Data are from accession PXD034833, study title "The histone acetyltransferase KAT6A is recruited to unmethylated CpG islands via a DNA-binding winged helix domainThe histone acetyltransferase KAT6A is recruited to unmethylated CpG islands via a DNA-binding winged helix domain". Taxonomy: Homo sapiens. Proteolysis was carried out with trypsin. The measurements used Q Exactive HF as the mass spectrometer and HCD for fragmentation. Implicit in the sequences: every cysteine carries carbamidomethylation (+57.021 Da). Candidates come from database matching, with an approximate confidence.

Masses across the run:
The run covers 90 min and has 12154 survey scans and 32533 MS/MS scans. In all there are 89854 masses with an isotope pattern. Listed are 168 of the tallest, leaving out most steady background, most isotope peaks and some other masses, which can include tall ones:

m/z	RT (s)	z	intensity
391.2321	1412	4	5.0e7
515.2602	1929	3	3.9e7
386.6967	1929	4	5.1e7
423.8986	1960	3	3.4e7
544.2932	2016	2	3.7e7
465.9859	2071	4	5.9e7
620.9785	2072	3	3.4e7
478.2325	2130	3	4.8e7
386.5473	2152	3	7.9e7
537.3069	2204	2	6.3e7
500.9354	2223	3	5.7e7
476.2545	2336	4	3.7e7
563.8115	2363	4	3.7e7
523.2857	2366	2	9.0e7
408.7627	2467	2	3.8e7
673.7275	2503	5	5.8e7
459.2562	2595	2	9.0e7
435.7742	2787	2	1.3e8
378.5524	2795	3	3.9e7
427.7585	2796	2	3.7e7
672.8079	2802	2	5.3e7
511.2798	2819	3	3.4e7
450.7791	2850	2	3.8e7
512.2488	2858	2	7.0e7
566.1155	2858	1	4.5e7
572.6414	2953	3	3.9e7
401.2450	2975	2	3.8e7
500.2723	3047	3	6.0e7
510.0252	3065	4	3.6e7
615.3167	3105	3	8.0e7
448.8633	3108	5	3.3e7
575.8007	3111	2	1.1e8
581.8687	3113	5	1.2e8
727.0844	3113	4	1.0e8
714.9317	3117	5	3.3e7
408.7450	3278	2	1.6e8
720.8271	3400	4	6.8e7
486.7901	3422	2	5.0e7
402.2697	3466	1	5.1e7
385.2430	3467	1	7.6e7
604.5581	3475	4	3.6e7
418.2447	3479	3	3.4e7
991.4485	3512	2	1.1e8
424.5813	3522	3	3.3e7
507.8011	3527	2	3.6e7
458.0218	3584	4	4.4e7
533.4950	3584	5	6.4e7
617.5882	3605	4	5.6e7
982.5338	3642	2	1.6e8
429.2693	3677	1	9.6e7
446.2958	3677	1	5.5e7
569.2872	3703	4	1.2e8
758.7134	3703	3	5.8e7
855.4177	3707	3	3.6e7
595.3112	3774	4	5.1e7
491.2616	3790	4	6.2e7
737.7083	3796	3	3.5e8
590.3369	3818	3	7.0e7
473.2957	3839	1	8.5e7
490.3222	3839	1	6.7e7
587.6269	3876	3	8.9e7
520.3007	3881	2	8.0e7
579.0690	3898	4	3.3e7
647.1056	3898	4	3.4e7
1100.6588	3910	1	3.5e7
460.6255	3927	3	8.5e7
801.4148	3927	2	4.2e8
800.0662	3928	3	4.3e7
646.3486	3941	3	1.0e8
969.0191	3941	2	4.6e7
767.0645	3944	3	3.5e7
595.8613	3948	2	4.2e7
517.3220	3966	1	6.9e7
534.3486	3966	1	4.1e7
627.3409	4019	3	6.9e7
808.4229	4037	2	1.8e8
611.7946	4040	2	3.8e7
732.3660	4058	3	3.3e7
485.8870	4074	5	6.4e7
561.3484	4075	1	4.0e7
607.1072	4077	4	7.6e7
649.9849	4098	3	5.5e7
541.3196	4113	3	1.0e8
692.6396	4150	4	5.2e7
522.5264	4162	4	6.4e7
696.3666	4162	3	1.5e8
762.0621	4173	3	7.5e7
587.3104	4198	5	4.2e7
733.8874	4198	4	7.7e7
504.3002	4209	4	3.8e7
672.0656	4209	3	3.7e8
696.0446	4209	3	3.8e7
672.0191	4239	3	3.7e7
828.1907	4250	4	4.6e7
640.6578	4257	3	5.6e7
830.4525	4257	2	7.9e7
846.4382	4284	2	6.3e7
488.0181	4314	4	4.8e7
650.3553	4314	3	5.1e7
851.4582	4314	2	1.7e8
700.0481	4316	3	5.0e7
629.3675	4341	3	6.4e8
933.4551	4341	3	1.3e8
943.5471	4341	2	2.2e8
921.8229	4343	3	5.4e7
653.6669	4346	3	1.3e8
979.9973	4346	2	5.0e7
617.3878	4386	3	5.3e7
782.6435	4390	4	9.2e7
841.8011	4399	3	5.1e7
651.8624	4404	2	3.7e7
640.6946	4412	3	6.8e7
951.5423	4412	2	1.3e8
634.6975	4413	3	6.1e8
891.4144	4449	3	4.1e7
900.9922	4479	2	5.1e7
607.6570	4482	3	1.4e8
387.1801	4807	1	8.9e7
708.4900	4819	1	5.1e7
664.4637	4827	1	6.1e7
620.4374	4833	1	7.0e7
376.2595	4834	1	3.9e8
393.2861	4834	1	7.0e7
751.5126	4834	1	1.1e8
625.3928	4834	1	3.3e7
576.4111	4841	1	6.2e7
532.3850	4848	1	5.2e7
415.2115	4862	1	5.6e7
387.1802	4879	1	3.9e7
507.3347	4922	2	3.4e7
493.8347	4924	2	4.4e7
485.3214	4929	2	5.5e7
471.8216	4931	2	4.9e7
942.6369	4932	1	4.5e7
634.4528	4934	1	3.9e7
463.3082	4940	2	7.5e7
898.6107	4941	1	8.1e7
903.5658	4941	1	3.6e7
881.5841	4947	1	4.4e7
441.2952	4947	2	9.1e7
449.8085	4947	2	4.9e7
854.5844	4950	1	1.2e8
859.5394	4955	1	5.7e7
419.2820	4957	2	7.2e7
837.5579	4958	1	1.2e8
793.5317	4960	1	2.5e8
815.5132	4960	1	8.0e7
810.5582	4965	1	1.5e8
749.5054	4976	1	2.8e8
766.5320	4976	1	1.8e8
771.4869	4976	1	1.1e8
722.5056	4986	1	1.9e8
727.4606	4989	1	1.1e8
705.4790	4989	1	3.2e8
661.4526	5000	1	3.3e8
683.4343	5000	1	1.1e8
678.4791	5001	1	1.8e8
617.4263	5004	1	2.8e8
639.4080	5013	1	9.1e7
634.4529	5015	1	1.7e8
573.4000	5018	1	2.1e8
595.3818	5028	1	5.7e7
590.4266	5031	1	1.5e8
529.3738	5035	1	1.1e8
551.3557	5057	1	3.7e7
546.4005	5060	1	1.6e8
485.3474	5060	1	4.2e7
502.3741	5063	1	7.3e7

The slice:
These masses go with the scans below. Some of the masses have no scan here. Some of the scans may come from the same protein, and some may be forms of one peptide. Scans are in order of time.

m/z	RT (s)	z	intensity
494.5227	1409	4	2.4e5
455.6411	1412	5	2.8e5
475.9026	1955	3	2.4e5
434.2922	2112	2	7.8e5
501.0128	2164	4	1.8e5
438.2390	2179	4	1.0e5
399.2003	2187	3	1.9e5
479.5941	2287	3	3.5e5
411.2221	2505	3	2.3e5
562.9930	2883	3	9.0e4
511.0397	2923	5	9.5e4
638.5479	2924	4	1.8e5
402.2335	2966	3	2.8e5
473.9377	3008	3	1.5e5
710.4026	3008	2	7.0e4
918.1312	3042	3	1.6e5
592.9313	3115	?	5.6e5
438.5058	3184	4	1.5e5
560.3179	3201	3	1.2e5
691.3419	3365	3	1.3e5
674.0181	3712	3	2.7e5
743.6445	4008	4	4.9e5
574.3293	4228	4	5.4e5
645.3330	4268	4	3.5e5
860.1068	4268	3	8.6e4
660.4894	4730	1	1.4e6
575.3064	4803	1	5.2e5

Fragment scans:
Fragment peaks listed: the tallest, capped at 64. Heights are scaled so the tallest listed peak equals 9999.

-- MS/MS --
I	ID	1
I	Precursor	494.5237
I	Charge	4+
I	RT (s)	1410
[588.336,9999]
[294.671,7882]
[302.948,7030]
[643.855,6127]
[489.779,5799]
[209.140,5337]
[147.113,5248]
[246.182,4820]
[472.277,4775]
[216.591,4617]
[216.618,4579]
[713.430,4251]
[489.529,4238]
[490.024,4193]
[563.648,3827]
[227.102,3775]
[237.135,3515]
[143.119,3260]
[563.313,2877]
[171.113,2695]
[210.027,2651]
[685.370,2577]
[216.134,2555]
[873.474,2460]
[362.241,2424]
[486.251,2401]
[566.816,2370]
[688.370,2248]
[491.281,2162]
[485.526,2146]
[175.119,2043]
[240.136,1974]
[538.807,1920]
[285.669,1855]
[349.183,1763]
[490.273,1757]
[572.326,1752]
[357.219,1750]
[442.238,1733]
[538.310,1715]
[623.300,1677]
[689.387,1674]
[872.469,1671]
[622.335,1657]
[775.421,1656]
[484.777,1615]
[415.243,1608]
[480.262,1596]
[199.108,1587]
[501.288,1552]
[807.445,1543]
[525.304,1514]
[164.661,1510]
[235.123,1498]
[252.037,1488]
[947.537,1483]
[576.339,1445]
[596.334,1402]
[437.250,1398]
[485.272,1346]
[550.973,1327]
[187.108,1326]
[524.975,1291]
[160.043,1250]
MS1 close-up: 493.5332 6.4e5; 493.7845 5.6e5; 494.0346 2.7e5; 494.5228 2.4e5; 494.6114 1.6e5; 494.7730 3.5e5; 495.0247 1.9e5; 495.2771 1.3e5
Assignments: {"147.113": "y1", "362.241": "y3", "491.281": "y4", "588.336": "y5", "294.671": "y5(2+)", "689.387": "y6", "713.430": "b6", "357.219": "b6(2+)", "947.537": "b8", "538.310": "b9(2+)", "566.816": "b10(2+)", "643.855": "b12(2+)", "237.135": "y4-18(2+)", "285.669": "y5-18(2+)", "442.238": "y9-17(2+)", "685.370": "b13-18(2+)", "490.024": "precursor-18(4+)", "490.273": "precursor-17(4+)", "538.807": "b9(2+) 13C"}
Call: KRVSLEPHQGPGTPESKK, 99%

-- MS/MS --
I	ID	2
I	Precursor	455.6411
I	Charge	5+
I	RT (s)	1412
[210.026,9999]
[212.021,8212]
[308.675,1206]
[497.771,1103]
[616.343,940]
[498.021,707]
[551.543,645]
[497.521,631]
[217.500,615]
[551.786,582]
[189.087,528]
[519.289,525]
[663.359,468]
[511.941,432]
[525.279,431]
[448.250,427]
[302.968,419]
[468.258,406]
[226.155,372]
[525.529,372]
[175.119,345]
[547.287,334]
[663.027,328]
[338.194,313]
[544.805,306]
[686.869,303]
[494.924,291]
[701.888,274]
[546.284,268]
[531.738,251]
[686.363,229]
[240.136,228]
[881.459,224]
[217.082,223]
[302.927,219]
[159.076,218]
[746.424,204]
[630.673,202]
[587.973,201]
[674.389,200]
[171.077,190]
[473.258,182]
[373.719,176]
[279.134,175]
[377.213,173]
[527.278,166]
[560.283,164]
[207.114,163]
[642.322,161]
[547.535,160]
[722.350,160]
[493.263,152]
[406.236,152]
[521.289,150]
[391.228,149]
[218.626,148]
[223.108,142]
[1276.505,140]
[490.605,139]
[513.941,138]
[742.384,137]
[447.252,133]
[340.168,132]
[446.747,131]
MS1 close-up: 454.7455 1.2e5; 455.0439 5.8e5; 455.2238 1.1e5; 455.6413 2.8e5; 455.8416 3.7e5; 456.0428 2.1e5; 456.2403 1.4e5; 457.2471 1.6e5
Assignments: {"175.119": "y1", "377.213": "y3", "448.250": "y4", "519.289": "y5", "616.343": "y6", "308.675": "y6(2+)", "544.805": "y10(2+)", "406.236": "y11(3+)", "701.888": "y13(2+)", "468.258": "y13(3+)", "511.941": "y14(3+)", "881.459": "y16(2+)", "587.973": "y16(3+)", "630.673": "y17(3+)", "663.027": "y18(3+)", "159.076": "b2", "722.350": "b13(2+)", "663.359": "y18(3+) 13C"}
Call: ASEPKEVMGEKKESKPAATTR, 99%

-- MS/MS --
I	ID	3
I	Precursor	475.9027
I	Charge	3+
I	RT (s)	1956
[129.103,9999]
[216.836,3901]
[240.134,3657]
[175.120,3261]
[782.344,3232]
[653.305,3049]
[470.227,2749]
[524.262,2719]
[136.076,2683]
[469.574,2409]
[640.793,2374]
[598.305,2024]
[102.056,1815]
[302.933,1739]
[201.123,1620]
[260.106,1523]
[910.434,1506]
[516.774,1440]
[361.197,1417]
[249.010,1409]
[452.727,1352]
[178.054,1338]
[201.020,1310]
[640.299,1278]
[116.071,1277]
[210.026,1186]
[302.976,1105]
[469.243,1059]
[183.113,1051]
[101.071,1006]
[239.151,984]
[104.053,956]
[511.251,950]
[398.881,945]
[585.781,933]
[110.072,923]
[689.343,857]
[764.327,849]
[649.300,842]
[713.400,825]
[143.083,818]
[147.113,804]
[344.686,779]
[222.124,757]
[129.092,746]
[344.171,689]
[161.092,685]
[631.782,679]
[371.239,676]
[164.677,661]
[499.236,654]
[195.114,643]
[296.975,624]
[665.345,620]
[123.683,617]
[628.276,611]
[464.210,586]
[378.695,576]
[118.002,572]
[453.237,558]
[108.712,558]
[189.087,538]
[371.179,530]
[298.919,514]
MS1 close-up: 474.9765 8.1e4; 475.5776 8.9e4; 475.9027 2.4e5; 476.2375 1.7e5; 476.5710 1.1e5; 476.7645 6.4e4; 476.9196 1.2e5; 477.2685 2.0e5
Assignments: {"175.120": "y1", "361.197": "y2", "524.262": "y3", "653.305": "y4", "782.344": "y5", "910.434": "y6", "649.300": "y9(2+)", "344.171": "y2-17", "764.327": "y5-18", "511.251": "y7-17(2+)", "640.299": "y9-18(2+)", "640.793": "y9-17(2+)", "239.151": "b2-18", "240.134": "b2-17", "371.179": "b3-17", "499.236": "b4-17", "378.695": "b6-17(2+)", "470.227": "precursor-17(3+)", "101.071": "imm Q", "102.056": "imm E", "104.053": "imm M", "136.076": "imm Y"}
Call: KQMQKEEYWR, 99%

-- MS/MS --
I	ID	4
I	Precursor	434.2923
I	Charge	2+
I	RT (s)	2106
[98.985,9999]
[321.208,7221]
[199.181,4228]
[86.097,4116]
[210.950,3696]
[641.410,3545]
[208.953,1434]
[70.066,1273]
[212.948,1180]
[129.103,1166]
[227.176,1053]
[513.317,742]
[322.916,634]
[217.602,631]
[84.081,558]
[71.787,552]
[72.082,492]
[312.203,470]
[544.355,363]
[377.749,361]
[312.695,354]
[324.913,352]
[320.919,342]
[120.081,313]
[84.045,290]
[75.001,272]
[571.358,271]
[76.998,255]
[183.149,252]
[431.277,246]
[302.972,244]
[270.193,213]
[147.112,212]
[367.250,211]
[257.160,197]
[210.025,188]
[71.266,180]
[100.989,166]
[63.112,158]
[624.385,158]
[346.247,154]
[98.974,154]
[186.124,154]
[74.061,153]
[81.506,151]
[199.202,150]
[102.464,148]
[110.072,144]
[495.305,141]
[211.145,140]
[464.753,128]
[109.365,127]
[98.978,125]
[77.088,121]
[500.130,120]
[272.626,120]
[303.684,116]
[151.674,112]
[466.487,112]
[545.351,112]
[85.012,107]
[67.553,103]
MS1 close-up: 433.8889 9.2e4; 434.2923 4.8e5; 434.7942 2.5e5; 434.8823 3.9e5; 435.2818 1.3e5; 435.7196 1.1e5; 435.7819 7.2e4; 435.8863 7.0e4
Assignments: {"147.112": "y1", "431.277": "y3", "544.355": "y4", "641.410": "y5", "321.208": "y5(2+)", "377.749": "y6(2+)", "227.176": "b2", "129.103": "y1-18", "257.160": "y2-18", "624.385": "y5-17", "312.695": "y5-17(2+)", "199.181": "a2", "183.149": "internal LP-28", "211.145": "internal LP", "270.193": "internal LR", "495.305": "internal PLRQ", "70.066": "imm P", "84.045": "imm Q-17", "84.081": "imm K-17", "86.097": "imm L/I"}
Call: LLPLRQK, 45%; else LIPLRQK, 45%
I/L variants: identical fragment masses.

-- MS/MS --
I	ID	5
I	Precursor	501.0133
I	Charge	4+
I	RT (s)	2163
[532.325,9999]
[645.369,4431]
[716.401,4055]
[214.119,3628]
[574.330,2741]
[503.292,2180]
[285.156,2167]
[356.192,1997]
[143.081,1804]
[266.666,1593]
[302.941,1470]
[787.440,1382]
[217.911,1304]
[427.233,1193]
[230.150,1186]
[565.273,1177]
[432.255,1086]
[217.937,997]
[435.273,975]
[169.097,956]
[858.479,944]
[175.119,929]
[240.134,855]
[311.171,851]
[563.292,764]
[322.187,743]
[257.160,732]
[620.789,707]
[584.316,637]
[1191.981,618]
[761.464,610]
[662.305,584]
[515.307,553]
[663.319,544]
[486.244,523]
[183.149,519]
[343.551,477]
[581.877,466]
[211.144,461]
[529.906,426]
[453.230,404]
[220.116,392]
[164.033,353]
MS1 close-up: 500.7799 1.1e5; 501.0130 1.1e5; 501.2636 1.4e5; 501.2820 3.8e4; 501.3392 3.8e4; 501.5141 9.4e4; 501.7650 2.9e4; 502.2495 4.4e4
Assignments: {"175.119": "y1", "322.187": "y2", "435.273": "y3", "532.325": "y4", "266.666": "y4(2+)", "761.464": "y6", "563.292": "b4", "620.789": "b11(2+)", "662.305": "b12-18(2+)"}
Call: YDRKQSGYGGQTKPIFR, 90%

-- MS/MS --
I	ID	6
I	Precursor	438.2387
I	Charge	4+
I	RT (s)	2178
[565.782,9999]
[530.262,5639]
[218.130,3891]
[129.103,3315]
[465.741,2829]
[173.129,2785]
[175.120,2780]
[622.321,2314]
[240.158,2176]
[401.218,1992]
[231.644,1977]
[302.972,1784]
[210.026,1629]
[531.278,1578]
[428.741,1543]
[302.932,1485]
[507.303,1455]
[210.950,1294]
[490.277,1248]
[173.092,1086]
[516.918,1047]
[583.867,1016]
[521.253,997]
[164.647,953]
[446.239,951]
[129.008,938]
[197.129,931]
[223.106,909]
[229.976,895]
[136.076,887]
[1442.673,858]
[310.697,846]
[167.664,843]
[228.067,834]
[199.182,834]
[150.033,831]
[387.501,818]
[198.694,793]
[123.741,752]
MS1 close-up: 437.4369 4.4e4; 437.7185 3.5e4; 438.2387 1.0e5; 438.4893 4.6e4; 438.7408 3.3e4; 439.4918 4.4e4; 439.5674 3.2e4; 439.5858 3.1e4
Assignments: {"175.120": "y1", "401.218": "y7(2+)", "465.741": "y8(2+)", "530.262": "y9(2+)", "565.782": "y10(2+)", "622.321": "y11(2+)", "507.303": "b5", "310.697": "b6(2+)", "521.253": "y9-18(2+)", "490.277": "b5-17"}
Call: KAHGLLAEENRGLGER, 90%

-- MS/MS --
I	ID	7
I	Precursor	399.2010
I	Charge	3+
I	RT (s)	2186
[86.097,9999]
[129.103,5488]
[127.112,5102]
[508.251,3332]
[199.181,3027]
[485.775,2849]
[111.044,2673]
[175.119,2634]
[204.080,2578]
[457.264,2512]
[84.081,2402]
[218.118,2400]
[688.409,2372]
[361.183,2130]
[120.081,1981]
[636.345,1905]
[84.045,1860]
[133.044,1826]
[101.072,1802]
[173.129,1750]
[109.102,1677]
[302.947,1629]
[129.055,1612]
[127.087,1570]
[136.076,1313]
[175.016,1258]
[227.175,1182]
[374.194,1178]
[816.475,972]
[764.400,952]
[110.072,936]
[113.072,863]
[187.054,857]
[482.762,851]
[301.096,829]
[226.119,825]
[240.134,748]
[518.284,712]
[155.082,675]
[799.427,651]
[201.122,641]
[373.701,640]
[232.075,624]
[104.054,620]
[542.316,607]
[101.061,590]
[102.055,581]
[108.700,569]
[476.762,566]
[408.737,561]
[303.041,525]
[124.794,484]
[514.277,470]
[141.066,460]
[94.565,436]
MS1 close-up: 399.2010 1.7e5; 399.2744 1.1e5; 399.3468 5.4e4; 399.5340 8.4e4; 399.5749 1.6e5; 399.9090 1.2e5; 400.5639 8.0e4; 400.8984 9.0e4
Assignments: {"175.119": "y1", "361.183": "y3", "508.251": "y4", "636.345": "y5", "764.400": "y6", "482.762": "y8(2+)", "518.284": "y9(2+)", "232.075": "b2", "373.701": "y6-18(2+)", "374.194": "y6-17(2+)", "301.096": "b3-18", "133.044": "a1", "204.080": "a2", "84.045": "imm E-18", "84.081": "imm K-17", "86.097": "imm L/I", "101.072": "imm Q", "102.055": "imm E", "120.081": "imm F"}
Call: CASLQKFGER, 75%; else CASIQKFGER, 25%
I/L variants: identical fragment masses.

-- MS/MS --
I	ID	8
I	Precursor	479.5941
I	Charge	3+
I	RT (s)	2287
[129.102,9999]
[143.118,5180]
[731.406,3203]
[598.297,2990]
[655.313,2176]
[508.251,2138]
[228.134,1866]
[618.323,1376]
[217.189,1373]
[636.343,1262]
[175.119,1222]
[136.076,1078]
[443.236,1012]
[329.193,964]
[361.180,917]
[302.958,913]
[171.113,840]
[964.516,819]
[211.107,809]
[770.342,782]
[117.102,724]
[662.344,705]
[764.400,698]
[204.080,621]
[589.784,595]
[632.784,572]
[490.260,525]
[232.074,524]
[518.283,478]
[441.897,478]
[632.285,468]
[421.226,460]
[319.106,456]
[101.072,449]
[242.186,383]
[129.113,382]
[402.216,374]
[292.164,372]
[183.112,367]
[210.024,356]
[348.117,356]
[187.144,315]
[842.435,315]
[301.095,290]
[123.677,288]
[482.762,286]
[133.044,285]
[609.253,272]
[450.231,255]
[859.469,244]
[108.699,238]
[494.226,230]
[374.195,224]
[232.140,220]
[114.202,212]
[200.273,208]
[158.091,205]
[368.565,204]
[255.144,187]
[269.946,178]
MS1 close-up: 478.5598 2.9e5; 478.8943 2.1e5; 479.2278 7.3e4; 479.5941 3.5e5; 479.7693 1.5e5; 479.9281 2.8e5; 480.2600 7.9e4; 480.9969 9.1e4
Assignments: {"175.119": "y1", "361.180": "y3", "508.251": "y4", "636.343": "y5", "764.400": "y6", "964.516": "y8", "482.762": "y8(2+)", "518.283": "y9(2+)", "598.297": "y10(2+)", "662.344": "y11(2+)", "441.897": "y11(3+)", "242.186": "b2", "402.216": "b3", "158.091": "y1-17", "374.195": "y6-17(2+)", "859.469": "y7-18", "589.784": "y10-17(2+)", "301.095": "internal CAS-18", "319.106": "internal CAS", "101.072": "imm Q", "129.113": "imm R", "133.044": "imm C(cam)"}
Call: LKCASLQKFGER, 99%

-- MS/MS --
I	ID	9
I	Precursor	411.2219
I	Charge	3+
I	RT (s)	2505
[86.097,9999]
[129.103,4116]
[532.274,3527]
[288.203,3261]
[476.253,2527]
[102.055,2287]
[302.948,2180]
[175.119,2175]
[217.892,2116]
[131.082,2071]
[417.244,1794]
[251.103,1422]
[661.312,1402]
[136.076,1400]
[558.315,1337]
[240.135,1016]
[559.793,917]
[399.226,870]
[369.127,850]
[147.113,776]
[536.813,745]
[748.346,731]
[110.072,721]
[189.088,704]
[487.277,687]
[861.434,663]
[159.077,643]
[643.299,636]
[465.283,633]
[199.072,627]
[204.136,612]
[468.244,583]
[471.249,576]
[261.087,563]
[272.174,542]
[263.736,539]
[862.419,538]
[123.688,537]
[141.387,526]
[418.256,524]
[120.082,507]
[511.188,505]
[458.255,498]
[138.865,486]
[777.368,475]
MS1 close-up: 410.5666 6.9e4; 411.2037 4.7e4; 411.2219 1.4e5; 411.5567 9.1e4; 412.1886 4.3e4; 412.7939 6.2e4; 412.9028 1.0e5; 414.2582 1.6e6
Assignments: {"175.119": "y1", "288.203": "y2", "417.244": "y3", "532.274": "y4", "661.312": "y5", "748.346": "y6", "861.434": "y7", "559.793": "y9(2+)", "643.299": "y5-18", "86.097": "imm L/I", "102.055": "imm E"}
Call: IKELSEDEIR, 99%

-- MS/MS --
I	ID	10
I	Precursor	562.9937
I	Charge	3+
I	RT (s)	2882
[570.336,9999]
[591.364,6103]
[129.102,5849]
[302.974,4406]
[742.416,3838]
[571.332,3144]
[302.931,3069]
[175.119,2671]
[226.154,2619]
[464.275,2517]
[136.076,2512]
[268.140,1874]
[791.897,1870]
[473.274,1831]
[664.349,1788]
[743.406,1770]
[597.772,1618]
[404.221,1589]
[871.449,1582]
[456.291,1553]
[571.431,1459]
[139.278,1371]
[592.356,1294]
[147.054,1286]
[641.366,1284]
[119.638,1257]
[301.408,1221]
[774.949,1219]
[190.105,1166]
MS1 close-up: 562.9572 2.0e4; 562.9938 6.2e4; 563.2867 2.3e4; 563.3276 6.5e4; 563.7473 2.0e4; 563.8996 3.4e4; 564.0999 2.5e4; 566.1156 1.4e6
Assignments: {"175.119": "y1", "473.274": "y4", "570.336": "y5", "641.366": "y6", "742.416": "y7", "871.449": "y8", "268.140": "b2", "591.364": "b5", "464.275": "b8-18(2+)", "226.154": "internal PK"}
Call: (pyro)-QRPLLPKETAPAVQR, 99%

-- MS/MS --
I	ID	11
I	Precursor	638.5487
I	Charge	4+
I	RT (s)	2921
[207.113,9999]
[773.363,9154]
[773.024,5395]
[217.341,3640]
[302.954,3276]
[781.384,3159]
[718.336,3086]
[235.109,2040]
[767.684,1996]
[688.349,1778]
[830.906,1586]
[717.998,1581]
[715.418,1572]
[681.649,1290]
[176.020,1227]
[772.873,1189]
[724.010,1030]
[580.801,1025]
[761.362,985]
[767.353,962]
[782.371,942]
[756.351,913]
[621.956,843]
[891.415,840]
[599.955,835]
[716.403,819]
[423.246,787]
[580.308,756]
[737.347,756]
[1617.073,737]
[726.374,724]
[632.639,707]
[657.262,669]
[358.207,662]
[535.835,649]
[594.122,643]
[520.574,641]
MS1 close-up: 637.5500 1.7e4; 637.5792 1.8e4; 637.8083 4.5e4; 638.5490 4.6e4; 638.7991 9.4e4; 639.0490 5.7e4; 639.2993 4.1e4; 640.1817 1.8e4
Assignments: {"423.246": "y6(2+)", "580.308": "y9(2+)", "688.349": "y11(2+)", "781.384": "y13(2+)", "830.906": "y14(2+)", "599.955": "y15(3+)", "724.010": "y18(3+)", "773.024": "y19(3+)", "235.109": "b2", "737.347": "y12-17(2+)", "772.873": "y13-17(2+)", "207.113": "a2", "773.363": "y19(3+) 13C"}
Call: SFFQDEHVADSENAENRPFRR, 90%

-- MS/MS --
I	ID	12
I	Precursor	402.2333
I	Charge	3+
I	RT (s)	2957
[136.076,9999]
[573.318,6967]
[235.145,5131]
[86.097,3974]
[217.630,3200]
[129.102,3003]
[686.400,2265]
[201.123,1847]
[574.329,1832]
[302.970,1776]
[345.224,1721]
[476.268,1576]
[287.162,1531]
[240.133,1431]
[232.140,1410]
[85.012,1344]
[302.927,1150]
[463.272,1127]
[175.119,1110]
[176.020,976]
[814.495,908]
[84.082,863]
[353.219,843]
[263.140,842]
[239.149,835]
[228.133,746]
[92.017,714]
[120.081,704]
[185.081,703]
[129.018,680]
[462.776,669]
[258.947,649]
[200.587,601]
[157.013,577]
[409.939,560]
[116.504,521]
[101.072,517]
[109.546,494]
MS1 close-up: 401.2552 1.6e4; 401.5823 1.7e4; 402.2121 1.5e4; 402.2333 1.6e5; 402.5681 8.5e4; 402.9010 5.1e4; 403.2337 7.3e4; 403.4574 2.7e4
Assignments: {"175.119": "y1", "232.140": "y2", "345.224": "y3", "476.268": "y4", "573.318": "y5", "287.162": "y5(2+)", "686.400": "y6", "814.495": "y7", "263.140": "b2", "463.272": "y8-17(2+)", "235.145": "a2", "228.133": "internal VQ", "84.082": "imm K-17", "86.097": "imm L/I", "101.072": "imm Q", "136.076": "imm Y"}
Call: YVQKLPMIGR, 99%

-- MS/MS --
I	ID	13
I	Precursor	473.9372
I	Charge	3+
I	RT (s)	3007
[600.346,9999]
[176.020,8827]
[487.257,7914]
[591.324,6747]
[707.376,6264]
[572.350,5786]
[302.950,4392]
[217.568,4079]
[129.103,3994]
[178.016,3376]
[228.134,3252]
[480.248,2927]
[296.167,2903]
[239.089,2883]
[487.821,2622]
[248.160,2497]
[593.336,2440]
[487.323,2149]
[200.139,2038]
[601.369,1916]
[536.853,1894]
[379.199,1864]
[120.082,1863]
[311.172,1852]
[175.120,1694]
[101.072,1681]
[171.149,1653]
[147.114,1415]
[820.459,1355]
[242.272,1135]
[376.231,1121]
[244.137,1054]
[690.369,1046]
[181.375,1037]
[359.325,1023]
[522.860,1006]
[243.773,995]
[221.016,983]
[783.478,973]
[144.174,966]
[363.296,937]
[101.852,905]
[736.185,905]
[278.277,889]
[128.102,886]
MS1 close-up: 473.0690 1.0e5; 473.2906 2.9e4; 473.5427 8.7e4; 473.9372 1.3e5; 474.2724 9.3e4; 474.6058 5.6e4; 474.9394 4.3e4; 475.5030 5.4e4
Assignments: {"147.114": "y1", "248.160": "y2", "379.199": "y3", "480.248": "y4", "593.336": "y5", "707.376": "y6", "820.459": "y7", "487.257": "b4", "244.137": "b4(2+)", "600.346": "b5", "129.103": "y1-18", "572.350": "a5", "101.072": "imm Q"}
Call: RTTQIINITMTK, 99%

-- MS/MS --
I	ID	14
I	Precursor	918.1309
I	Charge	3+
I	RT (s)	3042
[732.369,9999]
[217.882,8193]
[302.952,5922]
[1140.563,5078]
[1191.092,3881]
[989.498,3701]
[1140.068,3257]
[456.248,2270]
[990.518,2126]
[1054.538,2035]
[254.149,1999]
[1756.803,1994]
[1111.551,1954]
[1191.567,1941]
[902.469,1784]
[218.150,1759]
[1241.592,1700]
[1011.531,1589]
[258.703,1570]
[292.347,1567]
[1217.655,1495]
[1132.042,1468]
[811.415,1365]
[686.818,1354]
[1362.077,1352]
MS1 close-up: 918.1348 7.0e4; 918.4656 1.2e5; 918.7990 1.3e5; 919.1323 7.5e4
Assignments: {"218.150": "y2", "732.369": "y7", "902.469": "y9", "989.498": "y10", "1054.538": "y21(2+)", "1111.551": "y22(2+)", "1140.068": "y23(2+)", "254.149": "b3-18", "456.248": "b5-18", "1140.563": "y23(2+) 13C"}
Call: GLTTTGNSSLNSTSNTKVSAVPTNMAAK, 90%

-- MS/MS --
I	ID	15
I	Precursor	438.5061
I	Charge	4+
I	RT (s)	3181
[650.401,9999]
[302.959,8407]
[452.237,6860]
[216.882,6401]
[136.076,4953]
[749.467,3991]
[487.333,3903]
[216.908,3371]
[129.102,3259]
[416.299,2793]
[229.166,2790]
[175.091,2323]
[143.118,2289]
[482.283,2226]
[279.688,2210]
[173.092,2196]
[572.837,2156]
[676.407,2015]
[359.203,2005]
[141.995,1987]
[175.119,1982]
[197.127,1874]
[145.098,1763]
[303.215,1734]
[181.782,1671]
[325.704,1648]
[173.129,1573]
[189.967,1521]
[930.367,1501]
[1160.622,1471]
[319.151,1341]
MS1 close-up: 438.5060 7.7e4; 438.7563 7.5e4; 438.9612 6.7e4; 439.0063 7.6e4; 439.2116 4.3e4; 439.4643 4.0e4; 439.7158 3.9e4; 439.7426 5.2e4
Assignments: {"175.119": "y1", "303.215": "y2", "416.299": "y3", "487.333": "y4", "650.401": "y5", "325.704": "y5(2+)", "749.467": "y6", "482.283": "y8(2+)", "452.237": "b8(2+)", "145.098": "internal TA-28", "173.092": "internal TA", "136.076": "imm Y"}
Call: RKTVTAMDVVYALKR, 99%

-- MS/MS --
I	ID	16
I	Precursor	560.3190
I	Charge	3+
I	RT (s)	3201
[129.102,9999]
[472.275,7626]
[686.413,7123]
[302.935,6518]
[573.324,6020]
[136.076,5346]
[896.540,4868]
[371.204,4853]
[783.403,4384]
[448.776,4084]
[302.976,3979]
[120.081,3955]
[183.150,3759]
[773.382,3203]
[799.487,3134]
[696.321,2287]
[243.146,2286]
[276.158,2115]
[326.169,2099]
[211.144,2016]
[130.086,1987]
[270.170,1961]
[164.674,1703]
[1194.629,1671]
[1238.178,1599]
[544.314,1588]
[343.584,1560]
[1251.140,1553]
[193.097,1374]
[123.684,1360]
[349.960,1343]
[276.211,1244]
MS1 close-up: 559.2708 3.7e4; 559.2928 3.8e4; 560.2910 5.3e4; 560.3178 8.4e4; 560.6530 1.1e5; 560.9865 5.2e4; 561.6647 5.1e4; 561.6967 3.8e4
Assignments: {"276.158": "y2", "472.275": "y4", "573.324": "y5", "686.413": "y6", "799.487": "y7", "896.540": "y8", "448.776": "y8(2+)", "243.146": "b2", "371.204": "b3", "783.403": "b7", "129.102": "y1-18", "130.086": "y1-17", "183.150": "internal PL-28", "211.144": "internal PL", "326.169": "internal DPL"}
Call: NKQPVTDPLLTPVEK, 99%

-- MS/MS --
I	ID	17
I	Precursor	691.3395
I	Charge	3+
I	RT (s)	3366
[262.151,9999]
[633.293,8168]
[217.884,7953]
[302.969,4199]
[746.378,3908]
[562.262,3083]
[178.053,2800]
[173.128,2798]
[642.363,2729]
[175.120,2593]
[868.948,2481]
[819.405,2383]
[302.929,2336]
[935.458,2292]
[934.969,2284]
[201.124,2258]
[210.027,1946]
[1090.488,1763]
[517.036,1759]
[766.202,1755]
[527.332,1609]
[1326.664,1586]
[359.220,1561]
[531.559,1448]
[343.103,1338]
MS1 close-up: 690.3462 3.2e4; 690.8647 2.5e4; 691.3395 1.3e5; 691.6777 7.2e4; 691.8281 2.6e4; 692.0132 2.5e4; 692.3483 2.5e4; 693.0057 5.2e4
Assignments: {"175.120": "y1", "262.151": "y2", "562.262": "y5", "633.293": "y6", "746.378": "y7", "527.332": "b4", "642.363": "b5"}
Call: KVWLDPNETNEIANAN(deam)SR, 85%

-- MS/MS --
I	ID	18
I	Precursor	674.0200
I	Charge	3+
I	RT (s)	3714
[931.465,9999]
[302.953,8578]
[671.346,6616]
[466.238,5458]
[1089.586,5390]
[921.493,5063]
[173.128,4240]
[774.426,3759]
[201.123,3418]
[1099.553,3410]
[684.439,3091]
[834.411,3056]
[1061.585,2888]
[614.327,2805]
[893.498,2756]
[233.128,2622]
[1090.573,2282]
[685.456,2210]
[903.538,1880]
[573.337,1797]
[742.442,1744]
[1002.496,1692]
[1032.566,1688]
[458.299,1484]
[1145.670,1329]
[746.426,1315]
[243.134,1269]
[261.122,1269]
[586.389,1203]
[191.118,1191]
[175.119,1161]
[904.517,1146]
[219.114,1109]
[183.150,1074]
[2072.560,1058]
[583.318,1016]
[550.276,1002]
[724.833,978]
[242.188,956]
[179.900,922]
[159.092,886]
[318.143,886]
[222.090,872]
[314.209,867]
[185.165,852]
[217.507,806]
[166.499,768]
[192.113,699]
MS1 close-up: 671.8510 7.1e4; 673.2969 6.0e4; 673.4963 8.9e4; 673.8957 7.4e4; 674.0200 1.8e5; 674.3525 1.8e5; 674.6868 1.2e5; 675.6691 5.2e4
Assignments: {"175.119": "y1", "614.327": "y6", "671.346": "y7", "834.411": "y8", "931.465": "y9", "466.238": "y9(2+)", "1002.496": "y10", "1099.553": "y11", "550.276": "y11(2+)", "774.426": "b7", "921.493": "b8", "1089.586": "b10", "746.426": "a7", "893.498": "a8", "1061.585": "a10", "191.118": "internal AF-28", "219.114": "internal AF", "233.128": "internal PY-28", "261.122": "internal PY", "318.143": "internal PYG"}
Call: GRLFQTAFPAPYGPSPASR, 90%

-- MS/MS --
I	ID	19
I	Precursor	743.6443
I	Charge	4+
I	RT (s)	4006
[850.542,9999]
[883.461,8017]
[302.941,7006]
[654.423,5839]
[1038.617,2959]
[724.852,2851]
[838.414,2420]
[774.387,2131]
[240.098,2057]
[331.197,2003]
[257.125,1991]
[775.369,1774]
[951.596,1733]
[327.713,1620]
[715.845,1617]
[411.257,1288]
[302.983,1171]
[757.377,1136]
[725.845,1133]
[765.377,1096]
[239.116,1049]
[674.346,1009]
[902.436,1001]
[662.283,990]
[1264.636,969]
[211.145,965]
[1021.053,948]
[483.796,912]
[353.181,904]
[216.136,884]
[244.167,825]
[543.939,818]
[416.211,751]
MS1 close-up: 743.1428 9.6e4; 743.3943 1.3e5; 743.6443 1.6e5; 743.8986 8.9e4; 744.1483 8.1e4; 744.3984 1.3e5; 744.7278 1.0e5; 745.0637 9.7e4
Assignments: {"244.167": "y2", "331.197": "y3", "654.423": "y6", "327.713": "y6(2+)", "850.542": "y8", "951.596": "y9", "1038.617": "y10", "216.136": "b2", "416.211": "b4", "662.283": "b6", "775.369": "b7", "724.852": "b13(2+)", "774.387": "b14(2+)", "838.414": "b15(2+)", "902.436": "b16(2+)", "715.845": "b13-18(2+)", "765.377": "b14-18(2+)", "211.145": "internal PL", "257.125": "internal QQ"}
Call: SKAEMDLKELSESVQQQSTPVPLISPK picked at isotope +2, 98%

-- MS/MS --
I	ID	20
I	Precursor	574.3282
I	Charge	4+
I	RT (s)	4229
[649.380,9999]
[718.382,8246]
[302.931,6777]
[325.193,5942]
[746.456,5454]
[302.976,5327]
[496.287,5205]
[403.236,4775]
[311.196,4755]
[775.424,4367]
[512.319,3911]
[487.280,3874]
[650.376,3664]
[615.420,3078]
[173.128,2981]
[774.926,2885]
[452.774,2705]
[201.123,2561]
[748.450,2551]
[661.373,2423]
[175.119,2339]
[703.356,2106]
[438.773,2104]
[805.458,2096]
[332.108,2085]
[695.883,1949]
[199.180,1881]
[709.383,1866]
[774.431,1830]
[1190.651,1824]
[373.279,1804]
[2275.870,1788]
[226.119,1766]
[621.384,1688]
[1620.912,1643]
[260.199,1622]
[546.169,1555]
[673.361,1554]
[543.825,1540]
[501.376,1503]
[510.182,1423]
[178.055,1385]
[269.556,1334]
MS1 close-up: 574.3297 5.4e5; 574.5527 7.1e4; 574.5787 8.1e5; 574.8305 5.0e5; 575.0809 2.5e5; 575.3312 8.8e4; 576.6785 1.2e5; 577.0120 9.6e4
Assignments: {"260.199": "y2", "373.279": "y3", "501.376": "y4", "615.420": "y5", "746.456": "y6", "1190.651": "y10", "695.883": "y12(2+)", "512.319": "b4", "649.380": "b5", "325.193": "b5(2+)", "748.450": "b6", "805.458": "b7", "403.236": "b7(2+)", "452.774": "b8(2+)", "496.287": "b9(2+)", "718.382": "b13(2+)", "774.926": "b14(2+)", "487.280": "b9-18(2+)", "543.825": "b10-18(2+)", "709.383": "b13-18(2+)", "621.384": "a5", "173.128": "internal SL-28", "201.123": "internal SL", "332.108": "internal TDD", "775.424": "b14(2+) 13C"}
Call: LRLEHVGVSLTDDLMNKLLK, 99%

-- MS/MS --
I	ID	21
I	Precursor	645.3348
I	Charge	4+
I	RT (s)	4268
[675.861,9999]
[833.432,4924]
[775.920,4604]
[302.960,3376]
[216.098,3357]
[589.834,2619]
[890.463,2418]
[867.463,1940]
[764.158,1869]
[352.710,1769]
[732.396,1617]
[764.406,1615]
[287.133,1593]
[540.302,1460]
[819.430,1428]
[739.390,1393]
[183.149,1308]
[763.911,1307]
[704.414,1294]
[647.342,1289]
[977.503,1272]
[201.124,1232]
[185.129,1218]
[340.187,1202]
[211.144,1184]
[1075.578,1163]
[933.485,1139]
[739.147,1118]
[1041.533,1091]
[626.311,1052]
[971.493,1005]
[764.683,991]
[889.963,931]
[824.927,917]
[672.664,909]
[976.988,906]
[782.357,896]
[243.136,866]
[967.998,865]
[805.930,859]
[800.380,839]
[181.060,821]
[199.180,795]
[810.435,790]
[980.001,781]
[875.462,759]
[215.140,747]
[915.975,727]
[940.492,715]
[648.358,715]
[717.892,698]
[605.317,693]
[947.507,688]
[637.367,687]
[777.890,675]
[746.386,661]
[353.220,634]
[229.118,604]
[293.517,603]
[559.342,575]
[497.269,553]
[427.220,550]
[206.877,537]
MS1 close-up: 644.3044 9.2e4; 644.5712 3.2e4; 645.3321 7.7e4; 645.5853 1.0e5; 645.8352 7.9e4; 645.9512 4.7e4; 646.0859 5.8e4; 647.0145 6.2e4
Assignments: {"704.414": "y6", "352.710": "y6(2+)", "819.430": "y7", "540.302": "y9(2+)", "589.834": "y10(2+)", "647.342": "y11(2+)", "675.861": "y12(2+)", "732.396": "y13(2+)", "775.920": "y14(2+)", "833.432": "y15(2+)", "889.963": "y16(2+)", "933.485": "y17(2+)", "976.988": "y18(2+)", "1041.533": "y19(2+)", "216.098": "b2", "287.133": "b3", "497.269": "b5", "626.311": "b6", "800.380": "b8", "824.927": "y15-17(2+)", "967.998": "y18-18(2+)", "782.357": "b8-18", "183.149": "internal PL-28", "201.124": "internal SL", "211.144": "internal PL", "229.118": "internal LD", "340.187": "internal PLE", "427.220": "internal PLES"}
Call: SQAPLESSLDSLGDVFLDSGRKTR, 99%

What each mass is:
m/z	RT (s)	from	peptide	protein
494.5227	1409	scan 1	KRVSLEPHQGPGTPESKK	NUMA1
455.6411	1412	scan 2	ASEPKEVMGEKKESKPAATTR	AFG3L2
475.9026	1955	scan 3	KQMQKEEYWR	ZFR
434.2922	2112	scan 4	LLPLRQK (I or L uncertain)	NUMA1 (or a close relative)
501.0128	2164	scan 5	YDRKQSGYGGQTKPIFR	RPL36A (or a close relative)
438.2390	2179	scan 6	KAHGLLAEENRGLGER	NUMA1
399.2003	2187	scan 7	CASLQKFGER (I or L uncertain)	ALB
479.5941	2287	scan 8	LKCASLQKFGER	ALB
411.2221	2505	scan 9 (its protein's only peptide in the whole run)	IKELSEDEIR	THAP12 (rests on one peptide)
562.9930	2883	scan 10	(pyro)-QRPLLPKETAPAVQR	ZMYND8
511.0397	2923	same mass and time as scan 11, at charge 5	SFFQDEHVADSENAENRPFRR	PRRC2B
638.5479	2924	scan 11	SFFQDEHVADSENAENRPFRR	PRRC2B
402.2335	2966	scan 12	YVQKLPMIGR	TAF6L
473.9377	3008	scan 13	RTTQIINITMTK	NUMA1
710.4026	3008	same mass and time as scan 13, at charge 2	RTTQIINITMTK	NUMA1
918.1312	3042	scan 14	GLTTTGNSSLNSTSNTKVSAVPTNMAAK	ZFR
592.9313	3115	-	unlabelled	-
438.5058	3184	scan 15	RKTVTAMDVVYALKR	H4C1
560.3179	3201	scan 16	NKQPVTDPLLTPVEK	UTP14A
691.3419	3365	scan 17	KVWLDPNETNEIANAN(deam)SR	RPL19
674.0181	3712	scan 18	GRLFQTAFPAPYGPSPASR	TAF6L
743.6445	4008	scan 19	SKAEMDLKELSESVQQQSTPVPLISPK picked at isotope +2	ZMYND8
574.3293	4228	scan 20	LRLEHVGVSLTDDLMNKLLK	FASTKD5
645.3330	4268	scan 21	SQAPLESSLDSLGDVFLDSGRKTR	NUMA1
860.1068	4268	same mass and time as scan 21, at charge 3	SQAPLESSLDSLGDVFLDSGRKTR	NUMA1
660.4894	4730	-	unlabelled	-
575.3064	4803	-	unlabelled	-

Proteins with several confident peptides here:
- Scans 1, 4, 6, 13 and 21: 5 peptides of Nuclear mitotic apparatus protein 1 (NUMA1, Q14980). These scans cover residues 1409-1415, 1442-1457, 1782-1805, 1810-1821 and 1988-2005 of its 2115 residues. 1 of the peptides could also come from a close relative.
- Scans 3 and 14: 2 peptides of Zinc finger RNA-binding protein (ZFR, Q96KR1). These scans cover residues 468-495 and 638-647 of its 1074 residues.
- Scans 7 and 8: 2 peptides of Albumin (ALB, P02768). These scans cover residues 222-233 of its 609 residues.
- Scans 10 and 19: 2 peptides of MYND-type zinc finger-containing chromatin reader ZMYND8 (ZMYND8, Q9ULU4). These scans cover residues 523-549 and 802-816 of its 1186 residues.
- Scans 12 and 18: 2 peptides of TAF6-like RNA polymerase II p300/CBP-associated factor-associated factor 65 kDa subunit 6L (TAF6L, Q9Y6J9). These scans cover residues 575-603 of its 622 residues.